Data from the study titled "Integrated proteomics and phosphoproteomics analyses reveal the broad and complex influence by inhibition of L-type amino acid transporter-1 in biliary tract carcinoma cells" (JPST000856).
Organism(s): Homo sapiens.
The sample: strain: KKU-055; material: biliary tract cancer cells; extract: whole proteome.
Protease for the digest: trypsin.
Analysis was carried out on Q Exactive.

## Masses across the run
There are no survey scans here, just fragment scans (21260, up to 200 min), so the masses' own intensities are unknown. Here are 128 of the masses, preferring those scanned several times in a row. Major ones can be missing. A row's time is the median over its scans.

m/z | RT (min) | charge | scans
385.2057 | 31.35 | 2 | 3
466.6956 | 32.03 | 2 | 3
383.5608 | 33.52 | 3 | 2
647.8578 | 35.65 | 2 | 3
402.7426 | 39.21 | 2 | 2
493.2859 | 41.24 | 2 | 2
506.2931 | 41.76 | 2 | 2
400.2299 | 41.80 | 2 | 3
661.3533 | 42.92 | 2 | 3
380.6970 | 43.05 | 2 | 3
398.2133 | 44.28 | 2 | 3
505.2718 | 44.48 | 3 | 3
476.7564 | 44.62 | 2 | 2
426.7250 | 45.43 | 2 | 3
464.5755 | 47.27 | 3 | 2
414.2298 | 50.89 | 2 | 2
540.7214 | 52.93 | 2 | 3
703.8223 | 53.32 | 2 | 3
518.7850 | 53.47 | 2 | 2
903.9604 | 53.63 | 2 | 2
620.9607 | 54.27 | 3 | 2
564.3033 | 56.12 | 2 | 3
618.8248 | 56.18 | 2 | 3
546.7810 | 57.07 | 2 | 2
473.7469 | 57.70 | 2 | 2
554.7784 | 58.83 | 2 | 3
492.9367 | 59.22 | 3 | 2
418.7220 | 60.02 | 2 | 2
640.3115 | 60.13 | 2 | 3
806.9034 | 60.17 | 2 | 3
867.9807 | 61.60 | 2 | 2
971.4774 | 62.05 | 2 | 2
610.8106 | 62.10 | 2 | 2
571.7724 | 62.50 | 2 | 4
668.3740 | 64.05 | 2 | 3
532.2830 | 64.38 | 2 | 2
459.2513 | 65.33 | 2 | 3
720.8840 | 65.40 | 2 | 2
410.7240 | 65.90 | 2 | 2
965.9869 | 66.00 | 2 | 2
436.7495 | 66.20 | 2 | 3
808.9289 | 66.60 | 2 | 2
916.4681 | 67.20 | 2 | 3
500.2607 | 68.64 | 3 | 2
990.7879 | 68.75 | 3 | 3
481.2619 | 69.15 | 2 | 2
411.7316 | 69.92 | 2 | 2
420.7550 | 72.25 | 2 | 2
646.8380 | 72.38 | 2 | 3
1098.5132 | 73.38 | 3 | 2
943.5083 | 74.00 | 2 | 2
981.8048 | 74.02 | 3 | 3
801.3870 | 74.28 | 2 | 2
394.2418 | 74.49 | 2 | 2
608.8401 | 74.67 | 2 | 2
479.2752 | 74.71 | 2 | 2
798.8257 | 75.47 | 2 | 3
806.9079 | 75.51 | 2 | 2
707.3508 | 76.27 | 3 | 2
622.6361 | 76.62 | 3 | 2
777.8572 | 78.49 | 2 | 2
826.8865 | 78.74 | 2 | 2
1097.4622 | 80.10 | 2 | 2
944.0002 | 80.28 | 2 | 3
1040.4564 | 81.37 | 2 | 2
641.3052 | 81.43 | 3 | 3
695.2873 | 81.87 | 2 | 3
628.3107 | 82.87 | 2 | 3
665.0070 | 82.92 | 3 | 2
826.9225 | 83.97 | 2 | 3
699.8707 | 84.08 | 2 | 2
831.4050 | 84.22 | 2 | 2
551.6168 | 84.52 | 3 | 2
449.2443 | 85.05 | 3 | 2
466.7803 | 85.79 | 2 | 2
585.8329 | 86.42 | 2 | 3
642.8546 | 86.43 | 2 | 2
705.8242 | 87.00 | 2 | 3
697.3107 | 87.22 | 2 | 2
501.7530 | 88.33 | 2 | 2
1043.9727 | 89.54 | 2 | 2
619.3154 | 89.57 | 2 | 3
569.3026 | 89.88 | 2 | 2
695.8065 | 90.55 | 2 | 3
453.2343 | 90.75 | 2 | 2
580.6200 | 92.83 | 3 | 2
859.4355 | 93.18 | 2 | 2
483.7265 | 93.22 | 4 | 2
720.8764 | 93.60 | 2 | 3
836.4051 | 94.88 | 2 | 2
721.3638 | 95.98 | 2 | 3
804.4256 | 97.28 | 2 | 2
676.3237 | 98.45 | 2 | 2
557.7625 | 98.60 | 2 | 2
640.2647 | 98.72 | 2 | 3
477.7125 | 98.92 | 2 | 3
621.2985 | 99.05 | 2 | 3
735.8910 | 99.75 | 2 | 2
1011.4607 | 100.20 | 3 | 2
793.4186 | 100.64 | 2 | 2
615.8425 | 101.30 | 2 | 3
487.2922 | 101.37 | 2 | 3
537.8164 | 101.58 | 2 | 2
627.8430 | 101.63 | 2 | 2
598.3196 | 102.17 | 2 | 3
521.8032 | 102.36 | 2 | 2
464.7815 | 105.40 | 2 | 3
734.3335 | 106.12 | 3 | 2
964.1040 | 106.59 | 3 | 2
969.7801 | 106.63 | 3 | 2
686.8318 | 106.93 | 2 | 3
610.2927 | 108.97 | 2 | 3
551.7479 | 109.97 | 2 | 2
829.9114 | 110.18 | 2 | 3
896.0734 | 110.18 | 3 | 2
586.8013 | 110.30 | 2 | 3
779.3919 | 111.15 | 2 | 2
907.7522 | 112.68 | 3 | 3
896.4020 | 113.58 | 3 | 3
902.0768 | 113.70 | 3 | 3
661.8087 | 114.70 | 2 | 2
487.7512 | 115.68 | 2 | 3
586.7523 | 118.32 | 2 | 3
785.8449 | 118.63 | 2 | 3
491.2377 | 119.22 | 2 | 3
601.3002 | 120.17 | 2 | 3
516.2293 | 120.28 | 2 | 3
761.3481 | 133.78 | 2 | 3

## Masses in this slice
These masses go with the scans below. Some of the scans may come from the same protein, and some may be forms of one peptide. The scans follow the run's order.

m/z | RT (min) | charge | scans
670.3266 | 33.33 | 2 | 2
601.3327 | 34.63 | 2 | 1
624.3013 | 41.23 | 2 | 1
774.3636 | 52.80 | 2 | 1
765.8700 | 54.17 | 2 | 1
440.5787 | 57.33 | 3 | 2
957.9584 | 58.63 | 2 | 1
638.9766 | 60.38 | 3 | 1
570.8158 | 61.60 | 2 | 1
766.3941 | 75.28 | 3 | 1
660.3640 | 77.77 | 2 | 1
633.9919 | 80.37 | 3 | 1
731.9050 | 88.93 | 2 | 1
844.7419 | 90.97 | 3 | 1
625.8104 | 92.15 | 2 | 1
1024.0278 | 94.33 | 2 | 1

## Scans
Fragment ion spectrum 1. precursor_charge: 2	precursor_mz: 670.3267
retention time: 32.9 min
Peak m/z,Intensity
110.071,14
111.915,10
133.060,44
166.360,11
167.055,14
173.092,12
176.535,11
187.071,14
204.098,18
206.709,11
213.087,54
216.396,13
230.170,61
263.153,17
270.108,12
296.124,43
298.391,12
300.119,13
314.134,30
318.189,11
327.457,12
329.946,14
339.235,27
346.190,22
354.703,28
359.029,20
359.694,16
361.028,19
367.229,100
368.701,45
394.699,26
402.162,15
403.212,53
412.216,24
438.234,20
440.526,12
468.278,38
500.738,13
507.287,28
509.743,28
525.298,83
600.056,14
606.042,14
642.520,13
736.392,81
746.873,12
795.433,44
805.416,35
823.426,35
Proposed peptide: [+229.1629]-HTGPNSPDTAN
P(correct): 99%
Could also be: -
Source protein: Heterogeneous nuclear ribonucleoprotein H (HNRNPH1, P31943) (or a close relative)
Ions assigned: 110.07: H immonium, 133.06: y1, 173.09: int(TA), 187.07: y2-NH3, 204.10: y2, 213.09: int(PD), 230.17: cleaved tag, 296.12: int(PDT-H2O), 300.12: int(SPD), 314.13: int(PDT), 339.24: a1, 359.69: b5-H2O++, 367.23: b1, 368.70: b5++, 402.16: y4-H2O, 403.21: b6-H2O++, 412.22: b6++, 468.28: b2, 507.29: b3-H2O, 509.74: b8-NH3++, 525.30: b3, 736.39: b5, 795.43: a6, 805.42: b6-H2O, 823.43: b6

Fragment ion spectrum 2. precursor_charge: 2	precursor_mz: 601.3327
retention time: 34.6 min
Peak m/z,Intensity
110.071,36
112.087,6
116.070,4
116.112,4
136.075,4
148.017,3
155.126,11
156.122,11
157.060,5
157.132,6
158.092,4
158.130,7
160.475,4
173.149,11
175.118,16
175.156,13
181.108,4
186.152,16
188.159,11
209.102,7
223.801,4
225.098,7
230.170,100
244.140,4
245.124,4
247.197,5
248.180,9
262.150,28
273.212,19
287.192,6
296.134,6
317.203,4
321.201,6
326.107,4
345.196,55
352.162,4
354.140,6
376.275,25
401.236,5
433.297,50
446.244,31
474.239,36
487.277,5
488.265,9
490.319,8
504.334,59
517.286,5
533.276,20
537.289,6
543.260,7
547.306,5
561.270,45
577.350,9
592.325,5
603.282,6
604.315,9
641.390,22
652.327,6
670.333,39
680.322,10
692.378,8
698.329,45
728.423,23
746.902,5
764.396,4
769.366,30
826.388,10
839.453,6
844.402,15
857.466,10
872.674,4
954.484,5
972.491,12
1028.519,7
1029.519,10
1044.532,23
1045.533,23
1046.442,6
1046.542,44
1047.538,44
Proposed peptide: [+229.1629]-DESHAGK[+229.1629]
P(correct): 99%
Could also be: -
Source protein: Protein FAM50A (FAM50A, Q14320) (or a close relative)
Ions assigned: 110.07: H immonium, 181.11: int(HA-CO), 209.10: int(HA), 225.10: int(SH), 230.17: cleaved tag, 296.13: int(SHA), 317.20: a1, 321.20: y4++, 345.20: b1, 354.14: int(ESH), 376.28: y1, 433.30: y2, 446.24: a2, 474.24: b2, 504.33: y3, 533.28: a3, 543.26: b3-H2O, 561.27: b3, 592.33: prec-H2O++, 641.39: y4, 670.33: a4, 680.32: b4-H2O, 698.33: b4, 728.42: y5, 769.37: b5, 826.39: b6, 839.45: y6-H2O, 857.47: y6

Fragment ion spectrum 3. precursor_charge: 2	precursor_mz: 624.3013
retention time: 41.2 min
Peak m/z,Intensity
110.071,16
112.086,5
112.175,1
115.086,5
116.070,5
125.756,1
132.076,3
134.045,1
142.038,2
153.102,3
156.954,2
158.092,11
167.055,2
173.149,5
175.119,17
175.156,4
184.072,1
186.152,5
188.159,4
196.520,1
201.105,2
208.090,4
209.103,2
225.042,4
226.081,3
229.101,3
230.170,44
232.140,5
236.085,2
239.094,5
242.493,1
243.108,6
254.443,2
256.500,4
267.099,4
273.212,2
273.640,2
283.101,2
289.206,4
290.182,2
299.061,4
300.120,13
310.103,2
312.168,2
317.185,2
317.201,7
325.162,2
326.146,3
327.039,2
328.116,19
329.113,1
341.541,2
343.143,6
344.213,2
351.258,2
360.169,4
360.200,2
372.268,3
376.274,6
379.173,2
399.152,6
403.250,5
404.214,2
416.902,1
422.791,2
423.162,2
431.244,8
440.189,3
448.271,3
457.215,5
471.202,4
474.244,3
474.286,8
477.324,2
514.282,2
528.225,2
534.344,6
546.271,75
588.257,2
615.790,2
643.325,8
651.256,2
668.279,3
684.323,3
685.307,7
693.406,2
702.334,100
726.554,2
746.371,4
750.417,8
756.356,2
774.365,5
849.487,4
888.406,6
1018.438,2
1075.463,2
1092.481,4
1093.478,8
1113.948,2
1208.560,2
Proposed peptide: [+229.1629]-SNDPMNQGR
P(correct): 99%
Could also be: -
Source protein: Spermatogenesis-associated serine-rich protein 2 (SPATS2, Q86XZ4)
Ions assigned: 112.09: R-NH3 immonium, 158.09: y1-NH3, 175.12: y1, 201.11: int(PM-CO), 229.10: int(PM), 230.17: cleaved tag, 232.14: y2, 243.11: int(NQ), 289.21: a1, 317.20: b1, 343.14: int(PMN), 360.20: y3, 403.25: a2, 431.24: b2, 457.22: y4-NH3, 471.20: int(PMNQ), 474.24: y4, 528.23: int(PMNQG), 546.27: b3, 588.26: y5-NH3, 615.79: prec-NH3++, 643.33: b4, 685.31: y6-NH3, 702.33: y6, 746.37: a5, 756.36: b5-H2O, 774.37: b5, 888.41: b6

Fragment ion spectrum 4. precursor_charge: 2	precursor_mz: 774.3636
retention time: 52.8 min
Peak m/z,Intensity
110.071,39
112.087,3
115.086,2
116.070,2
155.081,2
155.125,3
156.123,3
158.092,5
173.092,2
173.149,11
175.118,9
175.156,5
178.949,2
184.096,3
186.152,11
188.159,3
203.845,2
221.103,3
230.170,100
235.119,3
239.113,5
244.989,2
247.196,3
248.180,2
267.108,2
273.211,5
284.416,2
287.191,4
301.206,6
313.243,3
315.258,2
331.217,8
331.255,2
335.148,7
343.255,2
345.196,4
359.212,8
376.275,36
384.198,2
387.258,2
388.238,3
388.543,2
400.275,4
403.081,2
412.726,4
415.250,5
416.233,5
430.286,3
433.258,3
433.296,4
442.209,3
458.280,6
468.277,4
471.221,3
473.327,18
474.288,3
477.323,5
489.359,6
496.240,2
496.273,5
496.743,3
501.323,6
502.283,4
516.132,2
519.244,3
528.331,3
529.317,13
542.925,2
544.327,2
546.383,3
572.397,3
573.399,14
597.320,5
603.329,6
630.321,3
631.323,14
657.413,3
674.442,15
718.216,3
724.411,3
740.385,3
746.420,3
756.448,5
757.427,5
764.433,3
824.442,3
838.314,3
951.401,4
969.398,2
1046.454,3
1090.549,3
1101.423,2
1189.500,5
Proposed peptide: [+229.1629]-EHTINMEEC[+57.0215]R
P(correct): 98%
Could also be: -
Source protein: Interferon-induced 35 kDa protein (IFI35, P80217)
Ions assigned: 110.07: H immonium, 112.09: R-NH3 immonium, 158.09: y1-NH3, 175.12: y1, 230.17: cleaved tag, 331.22: a1, 335.15: y2, 359.21: b1, 412.73: b5++, 468.28: a2, 496.27: b2, 597.32: b3, 824.44: b5, 838.31: y6, 951.40: y7, 1189.50: y9

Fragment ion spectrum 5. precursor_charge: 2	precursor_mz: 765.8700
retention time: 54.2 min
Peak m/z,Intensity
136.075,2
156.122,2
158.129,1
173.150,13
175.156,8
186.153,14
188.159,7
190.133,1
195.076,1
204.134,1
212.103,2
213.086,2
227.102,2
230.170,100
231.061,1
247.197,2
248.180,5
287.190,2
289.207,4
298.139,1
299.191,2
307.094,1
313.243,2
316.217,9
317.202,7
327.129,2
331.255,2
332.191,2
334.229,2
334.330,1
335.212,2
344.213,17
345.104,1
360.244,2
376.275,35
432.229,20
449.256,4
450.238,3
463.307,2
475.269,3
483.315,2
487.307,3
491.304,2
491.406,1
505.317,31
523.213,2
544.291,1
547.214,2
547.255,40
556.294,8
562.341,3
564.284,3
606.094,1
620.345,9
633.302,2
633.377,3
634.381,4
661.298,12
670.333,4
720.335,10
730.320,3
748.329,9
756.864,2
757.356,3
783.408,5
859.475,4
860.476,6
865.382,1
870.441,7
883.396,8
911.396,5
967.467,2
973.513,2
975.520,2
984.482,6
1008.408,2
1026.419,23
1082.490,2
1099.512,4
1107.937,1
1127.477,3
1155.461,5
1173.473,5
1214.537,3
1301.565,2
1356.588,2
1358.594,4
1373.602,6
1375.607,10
Proposed peptide: [+229.1629]-SDDNSYDEK[+229.1629]
P(correct): 99%
Could also be: -
Source protein: Serine--tRNA ligase, cytoplasmic (SARS1, P49591)
Ions assigned: 136.08: Y immonium, 230.17: cleaved tag, 231.06: int(DD), 289.21: a1, 317.20: b1, 345.10: int(DDN), 376.28: y1, 432.23: b2, 487.31: y2-H2O, 505.32: y2, 547.26: b3, 620.35: y3, 633.30: a4, 661.30: b4, 720.34: a5, 730.32: b5-H2O, 748.33: b5, 756.86: prec-H2O++, 757.36: prec-NH3++, 783.41: y4, 870.44: y5, 883.40: a6, 911.40: b6, 984.48: y6, 1008.41: b7-H2O, 1026.42: b7, 1082.49: y7-NH3, 1099.51: y7, 1155.46: b8, 1214.54: y8
Apparently also in the isolation window: [+229.1629]-NPDNPEAADK[+229.1629], 2+, precursor 764.90. Ions: 491.30: y2, 556.29: b3, 562.34: y3, 633.38: y4, 670.33: b4, 859.48: y6, 967.47: b7, 973.51: y7

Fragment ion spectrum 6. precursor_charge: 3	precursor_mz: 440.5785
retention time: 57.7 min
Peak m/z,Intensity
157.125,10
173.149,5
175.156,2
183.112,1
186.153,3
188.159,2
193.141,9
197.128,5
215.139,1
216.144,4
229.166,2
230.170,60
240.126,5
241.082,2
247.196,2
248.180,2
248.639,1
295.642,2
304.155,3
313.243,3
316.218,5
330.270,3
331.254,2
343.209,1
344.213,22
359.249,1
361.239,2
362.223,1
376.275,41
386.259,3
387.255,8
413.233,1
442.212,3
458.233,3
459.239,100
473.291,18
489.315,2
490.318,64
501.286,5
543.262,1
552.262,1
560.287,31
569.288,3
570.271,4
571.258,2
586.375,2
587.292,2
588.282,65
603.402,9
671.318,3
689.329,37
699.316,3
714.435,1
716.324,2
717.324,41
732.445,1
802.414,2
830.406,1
Proposed peptide: [+229.1629]-NDEELNK[+229.1629]
P(correct): 99%
Could also be: -
Source protein: Histone H2AX (H2AX, P16104) (or a close relative)
Ions assigned: 230.17: cleaved tag, 316.22: a1, 344.21: b1, 359.25: y1-NH3, 376.28: y1, 442.21: b2-NH3, 459.24: b2, 473.29: y2-NH3, 490.32: y2, 560.29: a3, 570.27: b3-H2O, 571.26: b3-NH3, 586.38: y3-NH3, 588.28: b3, 603.40: y3, 689.33: a4, 699.32: b4-H2O, 714.44: y4-H2O, 717.32: b4, 732.45: y4, 802.41: a5, 830.41: b5

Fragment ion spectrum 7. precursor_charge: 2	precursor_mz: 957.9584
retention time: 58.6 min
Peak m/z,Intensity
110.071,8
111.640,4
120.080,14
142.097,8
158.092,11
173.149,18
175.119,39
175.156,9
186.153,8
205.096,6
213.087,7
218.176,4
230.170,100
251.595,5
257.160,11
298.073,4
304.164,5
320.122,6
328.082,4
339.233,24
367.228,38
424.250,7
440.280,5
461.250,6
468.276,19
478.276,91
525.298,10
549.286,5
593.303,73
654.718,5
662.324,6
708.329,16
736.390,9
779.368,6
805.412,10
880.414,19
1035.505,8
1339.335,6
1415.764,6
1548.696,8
Compared with scan 1, the neutral mass is about 575.26 Da heavier. The peaks in common include that scan's b1, b2, b3 and b5. Moved by the same mass: scan 1's y1 to 708.33 (y6 here), y2 to 779.37 (y7 here).
Proposed peptide: [+229.1629]-HTGPNSPDTAN[+0.9840]DGFVR
P(correct): 99%
Could also be: -
Source protein: Heterogeneous nuclear ribonucleoprotein H (HNRNPH1, P31943) (or a close relative)
Ions assigned: 110.07: H immonium, 120.08: F immonium, 158.09: y1-NH3, 175.12: y1, 205.10: int(GF), 213.09: int(PD), 230.17: cleaved tag, 257.16: y2-NH3, 304.16: int(GFV), 320.12: int(DGF), 339.23: a1, 367.23: b1, 440.28: a2, 461.25: y4-NH3, 468.28: b2, 478.28: y4, 525.30: b3, 593.30: y5, 708.33: y6, 736.39: b5, 779.37: y7, 805.41: b6-H2O, 880.41: y8, 1035.51: b8, 1548.70: y15

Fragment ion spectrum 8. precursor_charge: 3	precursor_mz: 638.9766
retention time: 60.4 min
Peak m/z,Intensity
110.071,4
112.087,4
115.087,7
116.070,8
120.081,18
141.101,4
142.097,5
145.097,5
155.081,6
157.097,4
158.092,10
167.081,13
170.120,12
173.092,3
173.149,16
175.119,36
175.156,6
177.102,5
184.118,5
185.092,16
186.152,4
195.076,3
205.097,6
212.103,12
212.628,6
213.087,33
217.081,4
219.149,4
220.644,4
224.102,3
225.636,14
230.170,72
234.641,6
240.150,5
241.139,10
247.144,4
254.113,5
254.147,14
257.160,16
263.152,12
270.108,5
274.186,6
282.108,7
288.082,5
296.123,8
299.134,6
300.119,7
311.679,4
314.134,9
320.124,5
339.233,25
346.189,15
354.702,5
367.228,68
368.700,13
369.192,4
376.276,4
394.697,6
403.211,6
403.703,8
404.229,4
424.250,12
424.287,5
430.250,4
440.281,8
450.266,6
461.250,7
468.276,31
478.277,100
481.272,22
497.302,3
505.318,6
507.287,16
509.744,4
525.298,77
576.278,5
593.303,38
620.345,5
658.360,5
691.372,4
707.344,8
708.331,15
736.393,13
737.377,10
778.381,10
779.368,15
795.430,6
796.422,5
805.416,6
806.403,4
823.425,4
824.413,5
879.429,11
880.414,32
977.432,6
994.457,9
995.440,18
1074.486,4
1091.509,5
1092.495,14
The same neutral mass as scan 7, in a different charge state, but 2 min later. Recurring here: scan 7's b3, b5, y1, y4, y5, y6, y7 and y8.
Proposed peptide: [+229.1629]-HTGPNSPDTAN[+0.9840]DGFVR
P(correct): 99%
Could also be: -
Source protein: Heterogeneous nuclear ribonucleoprotein H (HNRNPH1, P31943) (or a close relative)
Ions assigned: 110.07: H immonium, 112.09: R-NH3 immonium, 120.08: F immonium, 145.10: int(TA-CO), 155.08: int(GP), 157.10: int(SP-CO), 158.09: y1-NH3, 167.08: int(SP-H2O), 173.09: int(TA), 175.12: y1, 177.10: int(GF-CO), 184.12: b1++, 185.09: int(SP), 205.10: int(GF), 212.10: int(PN), 213.09: int(PD), 217.08: int(DT), 219.15: int(FV-CO), 225.64: b2-H2O++, 230.17: cleaved tag, 234.64: b2++, 247.14: int(FV), 254.15: b3-H2O++, 257.16: y2-NH3, 263.15: b3++, 274.19: y2, 282.11: int(SPD-H2O), 288.08: int(N[+0.9840]DG), 296.12: int(PDT-H2O), 299.13: int(PNS), 300.12: int(SPD), 311.68: b4++, 314.13: int(PDT), 320.12: int(DGF), 339.23: a1, 367.23: b1, 368.70: b5++, 403.21: b6-H2O++, 403.70: b6-NH3++, 404.23: y3-NH3, 440.28: a2, 450.27: b2-H2O, 461.25: y4-NH3, 468.28: b2, 478.28: y4, 497.30: a3, 507.29: b3-H2O, 509.74: b8-NH3++, 525.30: b3, 576.28: y5-NH3, 593.30: y5, 708.33: y6, 736.39: b5, 779.37: y7, 795.43: a6, 805.42: b6-H2O, 806.40: b6-NH3, 823.43: b6, 880.41: y8, 977.43: y9-H2O, 995.44: y9, 1074.49: y10-H2O, 1092.50: y10

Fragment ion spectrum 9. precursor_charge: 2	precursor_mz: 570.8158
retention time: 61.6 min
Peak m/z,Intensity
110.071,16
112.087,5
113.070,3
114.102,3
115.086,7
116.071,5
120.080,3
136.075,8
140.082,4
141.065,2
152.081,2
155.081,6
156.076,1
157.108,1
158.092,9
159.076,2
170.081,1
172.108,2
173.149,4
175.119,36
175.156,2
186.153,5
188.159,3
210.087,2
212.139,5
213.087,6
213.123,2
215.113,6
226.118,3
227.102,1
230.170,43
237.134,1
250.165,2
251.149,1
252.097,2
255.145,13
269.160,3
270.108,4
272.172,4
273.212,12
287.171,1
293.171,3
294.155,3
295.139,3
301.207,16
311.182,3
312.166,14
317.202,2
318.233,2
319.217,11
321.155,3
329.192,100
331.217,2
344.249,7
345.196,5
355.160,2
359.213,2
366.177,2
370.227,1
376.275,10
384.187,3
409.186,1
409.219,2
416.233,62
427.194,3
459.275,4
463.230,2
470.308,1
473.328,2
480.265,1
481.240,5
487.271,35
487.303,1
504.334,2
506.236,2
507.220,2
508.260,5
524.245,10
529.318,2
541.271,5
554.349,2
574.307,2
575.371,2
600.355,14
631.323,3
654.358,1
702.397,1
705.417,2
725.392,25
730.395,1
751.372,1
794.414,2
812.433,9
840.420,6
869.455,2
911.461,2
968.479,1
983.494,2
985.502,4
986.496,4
Proposed peptide: [+229.1629]-AN[+0.9840]AIPDGPR
P(correct): 99%
Could also be: -
Source protein: Tyrosine--tRNA ligase, mitochondrial (YARS2, Q9Y2Z4)
Ions assigned: 112.09: R-NH3 immonium, 155.08: int(GP), 157.11: y1-H2O, 158.09: y1-NH3, 175.12: y1, 213.09: int(PD), 230.17: cleaved tag, 255.15: y2-NH3, 270.11: int(PDG), 272.17: y2, 273.21: a1, 301.21: b1, 311.18: y3-H2O, 312.17: y3-NH3, 329.19: y3, 416.23: b2, 427.19: y4-NH3, 459.28: a3, 487.27: b3, 524.25: y5-NH3, 541.27: y5, 600.36: b4, 654.36: y6, 725.39: y7, 812.43: b6, 840.42: y8, 869.46: b7

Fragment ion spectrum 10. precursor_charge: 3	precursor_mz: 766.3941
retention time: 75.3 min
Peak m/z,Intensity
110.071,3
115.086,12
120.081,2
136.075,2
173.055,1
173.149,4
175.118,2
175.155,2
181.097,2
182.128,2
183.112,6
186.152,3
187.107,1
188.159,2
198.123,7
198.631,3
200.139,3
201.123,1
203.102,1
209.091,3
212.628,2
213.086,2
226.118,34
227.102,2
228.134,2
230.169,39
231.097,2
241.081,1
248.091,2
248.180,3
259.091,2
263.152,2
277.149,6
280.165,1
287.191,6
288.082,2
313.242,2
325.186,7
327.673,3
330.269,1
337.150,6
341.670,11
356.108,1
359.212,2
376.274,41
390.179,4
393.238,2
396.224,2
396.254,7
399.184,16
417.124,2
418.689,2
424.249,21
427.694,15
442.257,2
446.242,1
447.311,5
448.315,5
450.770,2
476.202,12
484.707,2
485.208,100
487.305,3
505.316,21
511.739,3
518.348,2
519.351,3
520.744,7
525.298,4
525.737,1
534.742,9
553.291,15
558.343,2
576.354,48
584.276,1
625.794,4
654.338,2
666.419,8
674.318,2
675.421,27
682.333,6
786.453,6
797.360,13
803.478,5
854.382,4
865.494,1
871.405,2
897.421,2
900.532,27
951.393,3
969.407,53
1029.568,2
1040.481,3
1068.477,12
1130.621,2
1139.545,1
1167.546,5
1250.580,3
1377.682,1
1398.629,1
Proposed peptide: [+229.1629]-GHEENGDVVTEPQVAEK[+229.1629] picked at isotope +1
P(correct): 90%
Could also be: -
Ions assigned: 110.07: H immonium, 212.63: b2++, 230.17: cleaved tag, 277.15: b3++, 280.17: y3-NH3++, 287.19: b1, 325.19: int(PQV), 341.67: b4++, 376.27: y1, 390.18: b5-NH3++, 393.24: y5-H2O++, 396.22: int(PQVA), 396.25: a2, 418.69: b6-NH3++, 424.25: b2, 442.26: y6-NH3++, 450.77: y6++, 476.20: b7-NH3++, 487.31: y2-H2O, 505.32: y2, 525.30: a3, 525.74: b8-NH3++, 553.29: b3, 558.34: y3-H2O, 576.35: y3, 625.79: b10-NH3++, 654.34: a4, 675.42: y4, 682.33: b4, 786.45: y5-NH3, 803.48: y5, 900.53: y6, 951.39: b7-NH3, 1029.57: y7, 1130.62: y8, 1250.58: b10-NH3

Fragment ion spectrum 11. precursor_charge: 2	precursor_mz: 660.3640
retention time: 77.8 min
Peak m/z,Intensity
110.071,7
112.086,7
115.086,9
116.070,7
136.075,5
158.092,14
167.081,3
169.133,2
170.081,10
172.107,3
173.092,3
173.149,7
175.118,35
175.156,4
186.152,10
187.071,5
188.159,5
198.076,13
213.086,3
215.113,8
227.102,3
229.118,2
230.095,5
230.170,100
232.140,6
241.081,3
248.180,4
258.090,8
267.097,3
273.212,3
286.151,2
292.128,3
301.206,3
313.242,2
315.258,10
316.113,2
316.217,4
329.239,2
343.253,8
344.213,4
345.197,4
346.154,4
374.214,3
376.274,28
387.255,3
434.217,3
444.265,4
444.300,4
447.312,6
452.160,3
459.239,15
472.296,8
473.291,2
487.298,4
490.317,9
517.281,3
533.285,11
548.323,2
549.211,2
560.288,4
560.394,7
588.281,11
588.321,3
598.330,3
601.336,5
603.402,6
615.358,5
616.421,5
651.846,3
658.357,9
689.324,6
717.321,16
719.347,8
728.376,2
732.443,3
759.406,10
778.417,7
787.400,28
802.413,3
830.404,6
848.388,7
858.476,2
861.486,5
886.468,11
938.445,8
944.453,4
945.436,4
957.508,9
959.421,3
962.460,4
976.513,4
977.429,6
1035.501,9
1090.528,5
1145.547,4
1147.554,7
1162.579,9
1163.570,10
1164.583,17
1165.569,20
The same neutral mass as scan 6, at another charge, but 20 min later. Shared peaks include scan 6's b2, b3, b4, b5, y1, y2, y3 and y4.
Proposed peptide: [+229.1629]-NDEELNK[+229.1629]
P(correct): 99%
Could also be: -
Source protein: Histone H2AX (H2AX, P16104) (or a close relative)
Ions assigned: 230.17: cleaved tag, 316.22: a1, 344.21: b1, 376.27: y1, 459.24: b2, 473.29: y2-NH3, 490.32: y2, 560.29: a3, 588.28: b3, 603.40: y3, 651.85: prec-NH3++, 689.32: a4, 717.32: b4, 732.44: y4, 802.41: a5, 830.40: b5, 861.49: y5, 944.45: b6, 976.51: y6
Apparently also in the isolation window: [+229.1629]-LEEGEVAMGR, 2+, precursor 660.34. Ions: 175.12: y1, 232.14: y2, 434.22: y4, 472.30: b2, 533.29: y5, 601.34: b3, 658.36: b4, 719.35: y7, 787.40: b5, 848.39: y8, 886.47: b6, 957.51: b7, 977.43: y9

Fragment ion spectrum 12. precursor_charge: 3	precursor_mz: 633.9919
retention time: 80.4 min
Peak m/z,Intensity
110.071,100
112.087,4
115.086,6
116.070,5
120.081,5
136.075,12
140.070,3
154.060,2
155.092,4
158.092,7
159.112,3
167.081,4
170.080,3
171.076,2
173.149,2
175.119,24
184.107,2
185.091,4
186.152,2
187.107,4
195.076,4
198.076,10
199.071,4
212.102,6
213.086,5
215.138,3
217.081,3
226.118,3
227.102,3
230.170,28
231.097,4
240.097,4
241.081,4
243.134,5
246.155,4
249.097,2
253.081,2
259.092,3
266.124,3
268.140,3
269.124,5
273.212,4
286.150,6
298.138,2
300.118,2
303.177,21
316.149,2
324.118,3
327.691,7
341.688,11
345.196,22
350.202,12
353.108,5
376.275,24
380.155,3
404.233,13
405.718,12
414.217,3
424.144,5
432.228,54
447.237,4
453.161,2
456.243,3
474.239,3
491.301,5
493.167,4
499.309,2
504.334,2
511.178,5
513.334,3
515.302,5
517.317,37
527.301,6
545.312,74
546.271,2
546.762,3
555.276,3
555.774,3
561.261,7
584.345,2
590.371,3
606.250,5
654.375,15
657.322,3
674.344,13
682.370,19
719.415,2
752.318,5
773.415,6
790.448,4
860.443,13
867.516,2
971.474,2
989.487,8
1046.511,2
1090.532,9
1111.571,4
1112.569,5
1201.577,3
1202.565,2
Proposed peptide: [+229.1629]-DSLHQTESVLEEQR
P(correct): 99%
Could also be: -
Source protein: ATR-interacting protein (ATRIP, Q8WXE1)
Ions assigned: 110.07: H immonium, 112.09: R-NH3 immonium, 158.09: y1-NH3, 159.11: int(SV-CO), 175.12: y1, 187.11: int(SV), 199.07: int(ES-H2O), 213.09: int(TE-H2O), 215.14: int(LE-CO), 217.08: int(ES), 230.17: cleaved tag, 231.10: int(TE), 241.08: int(EE-H2O), 243.13: int(LE), 259.09: int(EE), 266.12: int(HQ), 286.15: y2-NH3, 298.14: int(ESV-H2O), 303.18: y2, 316.15: int(ESV), 341.69: b4++, 345.20: b1, 404.23: a2, 405.72: b5++, 414.22: b2-H2O, 432.23: b2, 447.24: b6-H2O++, 456.24: b6++, 517.32: a3, 527.30: b3-H2O, 545.31: b3, 555.28: b8-H2O++, 555.77: b8-H2O++ isotope, 561.26: y4, 654.38: a4, 657.32: y5-NH3, 674.34: y5, 682.37: b4, 773.42: y6, 860.44: y7, 971.47: y8-H2O, 989.49: y8, 1090.53: y9, 1201.58: y10-NH3

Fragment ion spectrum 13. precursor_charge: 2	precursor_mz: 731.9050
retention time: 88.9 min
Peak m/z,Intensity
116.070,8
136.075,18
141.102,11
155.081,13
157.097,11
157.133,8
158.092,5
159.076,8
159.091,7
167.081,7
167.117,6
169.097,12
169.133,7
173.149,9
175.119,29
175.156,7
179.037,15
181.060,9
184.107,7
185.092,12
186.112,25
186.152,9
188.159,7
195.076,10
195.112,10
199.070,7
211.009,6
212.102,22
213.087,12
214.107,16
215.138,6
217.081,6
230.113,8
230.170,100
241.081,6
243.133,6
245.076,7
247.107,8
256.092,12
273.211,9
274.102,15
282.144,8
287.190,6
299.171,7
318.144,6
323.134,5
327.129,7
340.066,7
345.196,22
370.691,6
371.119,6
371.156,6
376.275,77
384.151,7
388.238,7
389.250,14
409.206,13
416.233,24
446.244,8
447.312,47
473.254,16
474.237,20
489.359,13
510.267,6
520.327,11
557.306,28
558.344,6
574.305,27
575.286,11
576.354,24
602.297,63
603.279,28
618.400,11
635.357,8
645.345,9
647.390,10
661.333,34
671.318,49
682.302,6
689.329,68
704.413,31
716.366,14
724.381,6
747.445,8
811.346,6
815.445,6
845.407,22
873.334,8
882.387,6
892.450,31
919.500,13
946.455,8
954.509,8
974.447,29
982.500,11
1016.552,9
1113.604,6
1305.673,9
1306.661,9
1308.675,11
Proposed peptide: [+229.1629]-DEELEEIK[+229.1629]
P(correct): 99%
Could also be: -
Source protein: Calcineurin B homologous protein 1 (CHP1, Q99653)
Ions assigned: 230.17: cleaved tag, 345.20: b1, 376.28: y1, 446.24: a2, 474.24: b2, 489.36: y2, 575.29: a3, 603.28: b3, 618.40: y3, 716.37: b4, 747.45: y4, 845.41: b5, 946.46: a6, 974.45: b6

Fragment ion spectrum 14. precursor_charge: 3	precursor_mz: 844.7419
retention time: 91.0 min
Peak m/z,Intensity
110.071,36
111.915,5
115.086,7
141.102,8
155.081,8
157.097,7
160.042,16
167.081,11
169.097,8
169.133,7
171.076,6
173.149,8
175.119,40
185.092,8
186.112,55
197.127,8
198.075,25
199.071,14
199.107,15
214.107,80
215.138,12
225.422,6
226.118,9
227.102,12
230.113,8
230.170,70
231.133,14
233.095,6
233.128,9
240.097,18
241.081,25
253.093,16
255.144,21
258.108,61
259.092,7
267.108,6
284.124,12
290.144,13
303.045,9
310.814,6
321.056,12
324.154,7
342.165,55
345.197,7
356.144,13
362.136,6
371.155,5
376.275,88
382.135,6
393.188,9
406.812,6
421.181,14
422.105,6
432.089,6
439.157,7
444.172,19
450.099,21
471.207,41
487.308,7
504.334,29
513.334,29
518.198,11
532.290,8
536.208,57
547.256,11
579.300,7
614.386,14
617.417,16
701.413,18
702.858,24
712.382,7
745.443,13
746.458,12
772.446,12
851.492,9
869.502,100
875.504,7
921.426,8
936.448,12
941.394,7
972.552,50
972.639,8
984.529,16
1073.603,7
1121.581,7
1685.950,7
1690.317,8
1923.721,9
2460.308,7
Proposed peptide: [+229.1629]-QEPTPSSGDPGEHDPASTHK[+229.1629]
P(correct): 90%
Could also be: -
Source protein: E3 ubiquitin/ISG15 ligase TRIM25 (TRIM25, Q14258)
Ions assigned: 110.07: H immonium, 230.17: cleaved tag, 284.12: int(PGE), 371.16: int(DPAS), 376.28: y1, 382.14: int(EHD), 421.18: int(PGEH), 439.16: int(GEHD), 444.17: int(PSSGD), 513.33: y2, 536.21: int(PGEHD), 614.39: y3, 701.41: y4, 702.86: y11++, 772.45: y5, 851.49: y6-H2O, 869.50: y6, 984.53: y7, 1121.58: y8

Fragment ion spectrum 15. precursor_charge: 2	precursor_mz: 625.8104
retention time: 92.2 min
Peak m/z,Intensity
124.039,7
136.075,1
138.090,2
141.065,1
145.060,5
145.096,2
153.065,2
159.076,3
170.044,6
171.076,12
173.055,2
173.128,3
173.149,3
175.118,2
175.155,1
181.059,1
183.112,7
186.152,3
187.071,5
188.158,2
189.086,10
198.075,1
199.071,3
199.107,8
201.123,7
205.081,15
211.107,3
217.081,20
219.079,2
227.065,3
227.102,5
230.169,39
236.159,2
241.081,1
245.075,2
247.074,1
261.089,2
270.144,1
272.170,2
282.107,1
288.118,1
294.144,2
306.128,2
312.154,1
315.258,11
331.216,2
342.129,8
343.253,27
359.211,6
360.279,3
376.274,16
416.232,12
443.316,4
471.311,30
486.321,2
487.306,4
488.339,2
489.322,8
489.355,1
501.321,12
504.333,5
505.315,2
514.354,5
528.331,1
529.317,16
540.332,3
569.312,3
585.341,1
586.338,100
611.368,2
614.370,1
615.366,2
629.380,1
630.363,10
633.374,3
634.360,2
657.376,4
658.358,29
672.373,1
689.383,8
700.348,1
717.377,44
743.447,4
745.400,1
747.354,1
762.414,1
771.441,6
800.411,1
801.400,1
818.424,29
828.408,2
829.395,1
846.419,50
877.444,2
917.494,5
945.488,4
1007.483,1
Proposed peptide: [+229.1629]-LQN[+0.9840]MEVTDA
P(correct): 99%
Could also be: -
Source protein: Serine--tRNA ligase, cytoplasmic (SARS1, P49591)
Ions assigned: 173.13: int(VT-CO), 183.11: int(VT-H2O), 187.07: y2-H2O, 189.09: int(TD-CO), 199.07: int(TD-H2O), 201.12: int(VT), 205.08: y2, 217.08: int(TD), 219.08: int(N[+0.9840]M-CO), 230.17: cleaved tag, 247.07: int(N[+0.9840]M), 261.09: int(ME), 288.12: y3-H2O, 306.13: y3, 315.26: a1, 343.25: b1, 443.32: a2, 471.31: b2, 569.31: b3-NH3, 586.34: b3, 689.38: a4, 700.35: b4-NH3, 717.38: b4, 818.42: a5, 828.41: b5-H2O, 829.40: b5-NH3, 846.42: b5, 917.49: a6, 945.49: b6

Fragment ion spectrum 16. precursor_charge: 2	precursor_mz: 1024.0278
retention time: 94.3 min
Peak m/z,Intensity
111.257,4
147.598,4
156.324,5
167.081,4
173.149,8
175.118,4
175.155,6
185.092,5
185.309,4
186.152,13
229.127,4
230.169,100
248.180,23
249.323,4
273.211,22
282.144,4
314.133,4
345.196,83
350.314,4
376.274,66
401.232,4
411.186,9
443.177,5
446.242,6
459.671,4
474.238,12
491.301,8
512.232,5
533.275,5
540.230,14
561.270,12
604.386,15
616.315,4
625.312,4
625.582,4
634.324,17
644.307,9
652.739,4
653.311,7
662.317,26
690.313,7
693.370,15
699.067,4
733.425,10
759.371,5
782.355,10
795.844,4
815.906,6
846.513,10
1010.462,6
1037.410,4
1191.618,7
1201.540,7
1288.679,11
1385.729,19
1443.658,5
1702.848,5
Proposed peptide: [+229.1629]-N[+0.9840]ESTPPSEELELDK[+229.1629]
P(correct): 99%
Could also be: -
Source protein: tRNA methyltransferase 10 homolog C (TRMT10C, Q7L0Y3)
Ions assigned: 167.08: int(PS-H2O), 185.09: int(PS), 230.17: cleaved tag, 282.14: int(PPS), 314.13: int(PSE), 345.20: b1, 376.27: y1, 411.19: int(PPSE), 443.18: int(PSEE), 446.24: a2, 474.24: b2, 491.30: y2, 533.28: a3, 540.23: int(PPSEE), 561.27: b3, 604.39: y3, 634.32: a4, 644.31: b4-H2O, 653.31: int(PPSEEL), 662.32: b4, 693.37: y10++, 733.43: y4, 759.37: b5, 846.51: y5, 1191.62: y8, 1201.54: b9, 1288.68: y9, 1385.73: y10, 1443.66: b11, 1702.85: y13

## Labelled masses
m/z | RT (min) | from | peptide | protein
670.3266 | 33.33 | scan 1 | [+229.1629]-HTGPNSPDTAN | HNRNPH1 (or a close relative)
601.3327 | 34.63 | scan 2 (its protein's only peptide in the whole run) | [+229.1629]-DESHAGK[+229.1629] | FAM50A (or a close relative) (rests on one peptide)
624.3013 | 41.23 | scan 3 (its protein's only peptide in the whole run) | [+229.1629]-SNDPMNQGR | SPATS2 (rests on one peptide)
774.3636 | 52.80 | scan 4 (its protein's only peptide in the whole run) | [+229.1629]-EHTINMEEC[+57.0215]R | IFI35 (rests on one peptide)
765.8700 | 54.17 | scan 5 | [+229.1629]-SDDNSYDEK[+229.1629] | SARS1
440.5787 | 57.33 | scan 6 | [+229.1629]-NDEELNK[+229.1629] | H2AX (or a close relative)
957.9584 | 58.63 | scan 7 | [+229.1629]-HTGPNSPDTAN[+0.9840]DGFVR | HNRNPH1 (or a close relative)
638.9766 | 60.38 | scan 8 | [+229.1629]-HTGPNSPDTAN[+0.9840]DGFVR | HNRNPH1 (or a close relative)
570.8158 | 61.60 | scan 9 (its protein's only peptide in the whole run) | [+229.1629]-AN[+0.9840]AIPDGPR | YARS2 (rests on one peptide)
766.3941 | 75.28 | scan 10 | [+229.1629]-GHEENGDVVTEPQVAEK[+229.1629] picked at isotope +1 | -
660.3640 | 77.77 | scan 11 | [+229.1629]-NDEELNK[+229.1629] | H2AX (or a close relative)
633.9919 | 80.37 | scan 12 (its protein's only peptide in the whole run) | [+229.1629]-DSLHQTESVLEEQR | ATRIP (rests on one peptide)
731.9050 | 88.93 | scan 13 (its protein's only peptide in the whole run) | [+229.1629]-DEELEEIK[+229.1629] | CHP1 (rests on one peptide)
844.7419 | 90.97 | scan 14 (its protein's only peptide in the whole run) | [+229.1629]-QEPTPSSGDPGEHDPASTHK[+229.1629] | TRIM25 (rests on one peptide)
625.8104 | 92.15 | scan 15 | [+229.1629]-LQN[+0.9840]MEVTDA | SARS1
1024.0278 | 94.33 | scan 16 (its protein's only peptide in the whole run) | [+229.1629]-N[+0.9840]ESTPPSEELELDK[+229.1629] | TRMT10C (rests on one peptide)

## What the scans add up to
- Scans 1, 7 and 8: 2 peptides of Heterogeneous nuclear ribonucleoprotein H (HNRNPH1, P31943). These scans cover residues 99-114 of its 449 residues. Each could also come from a close relative.
- Scans 5 and 15: 2 peptides of Serine--tRNA ligase, cytoplasmic (SARS1, P49591). These scans cover residues 258-266 and 506-514 of its 514 residues.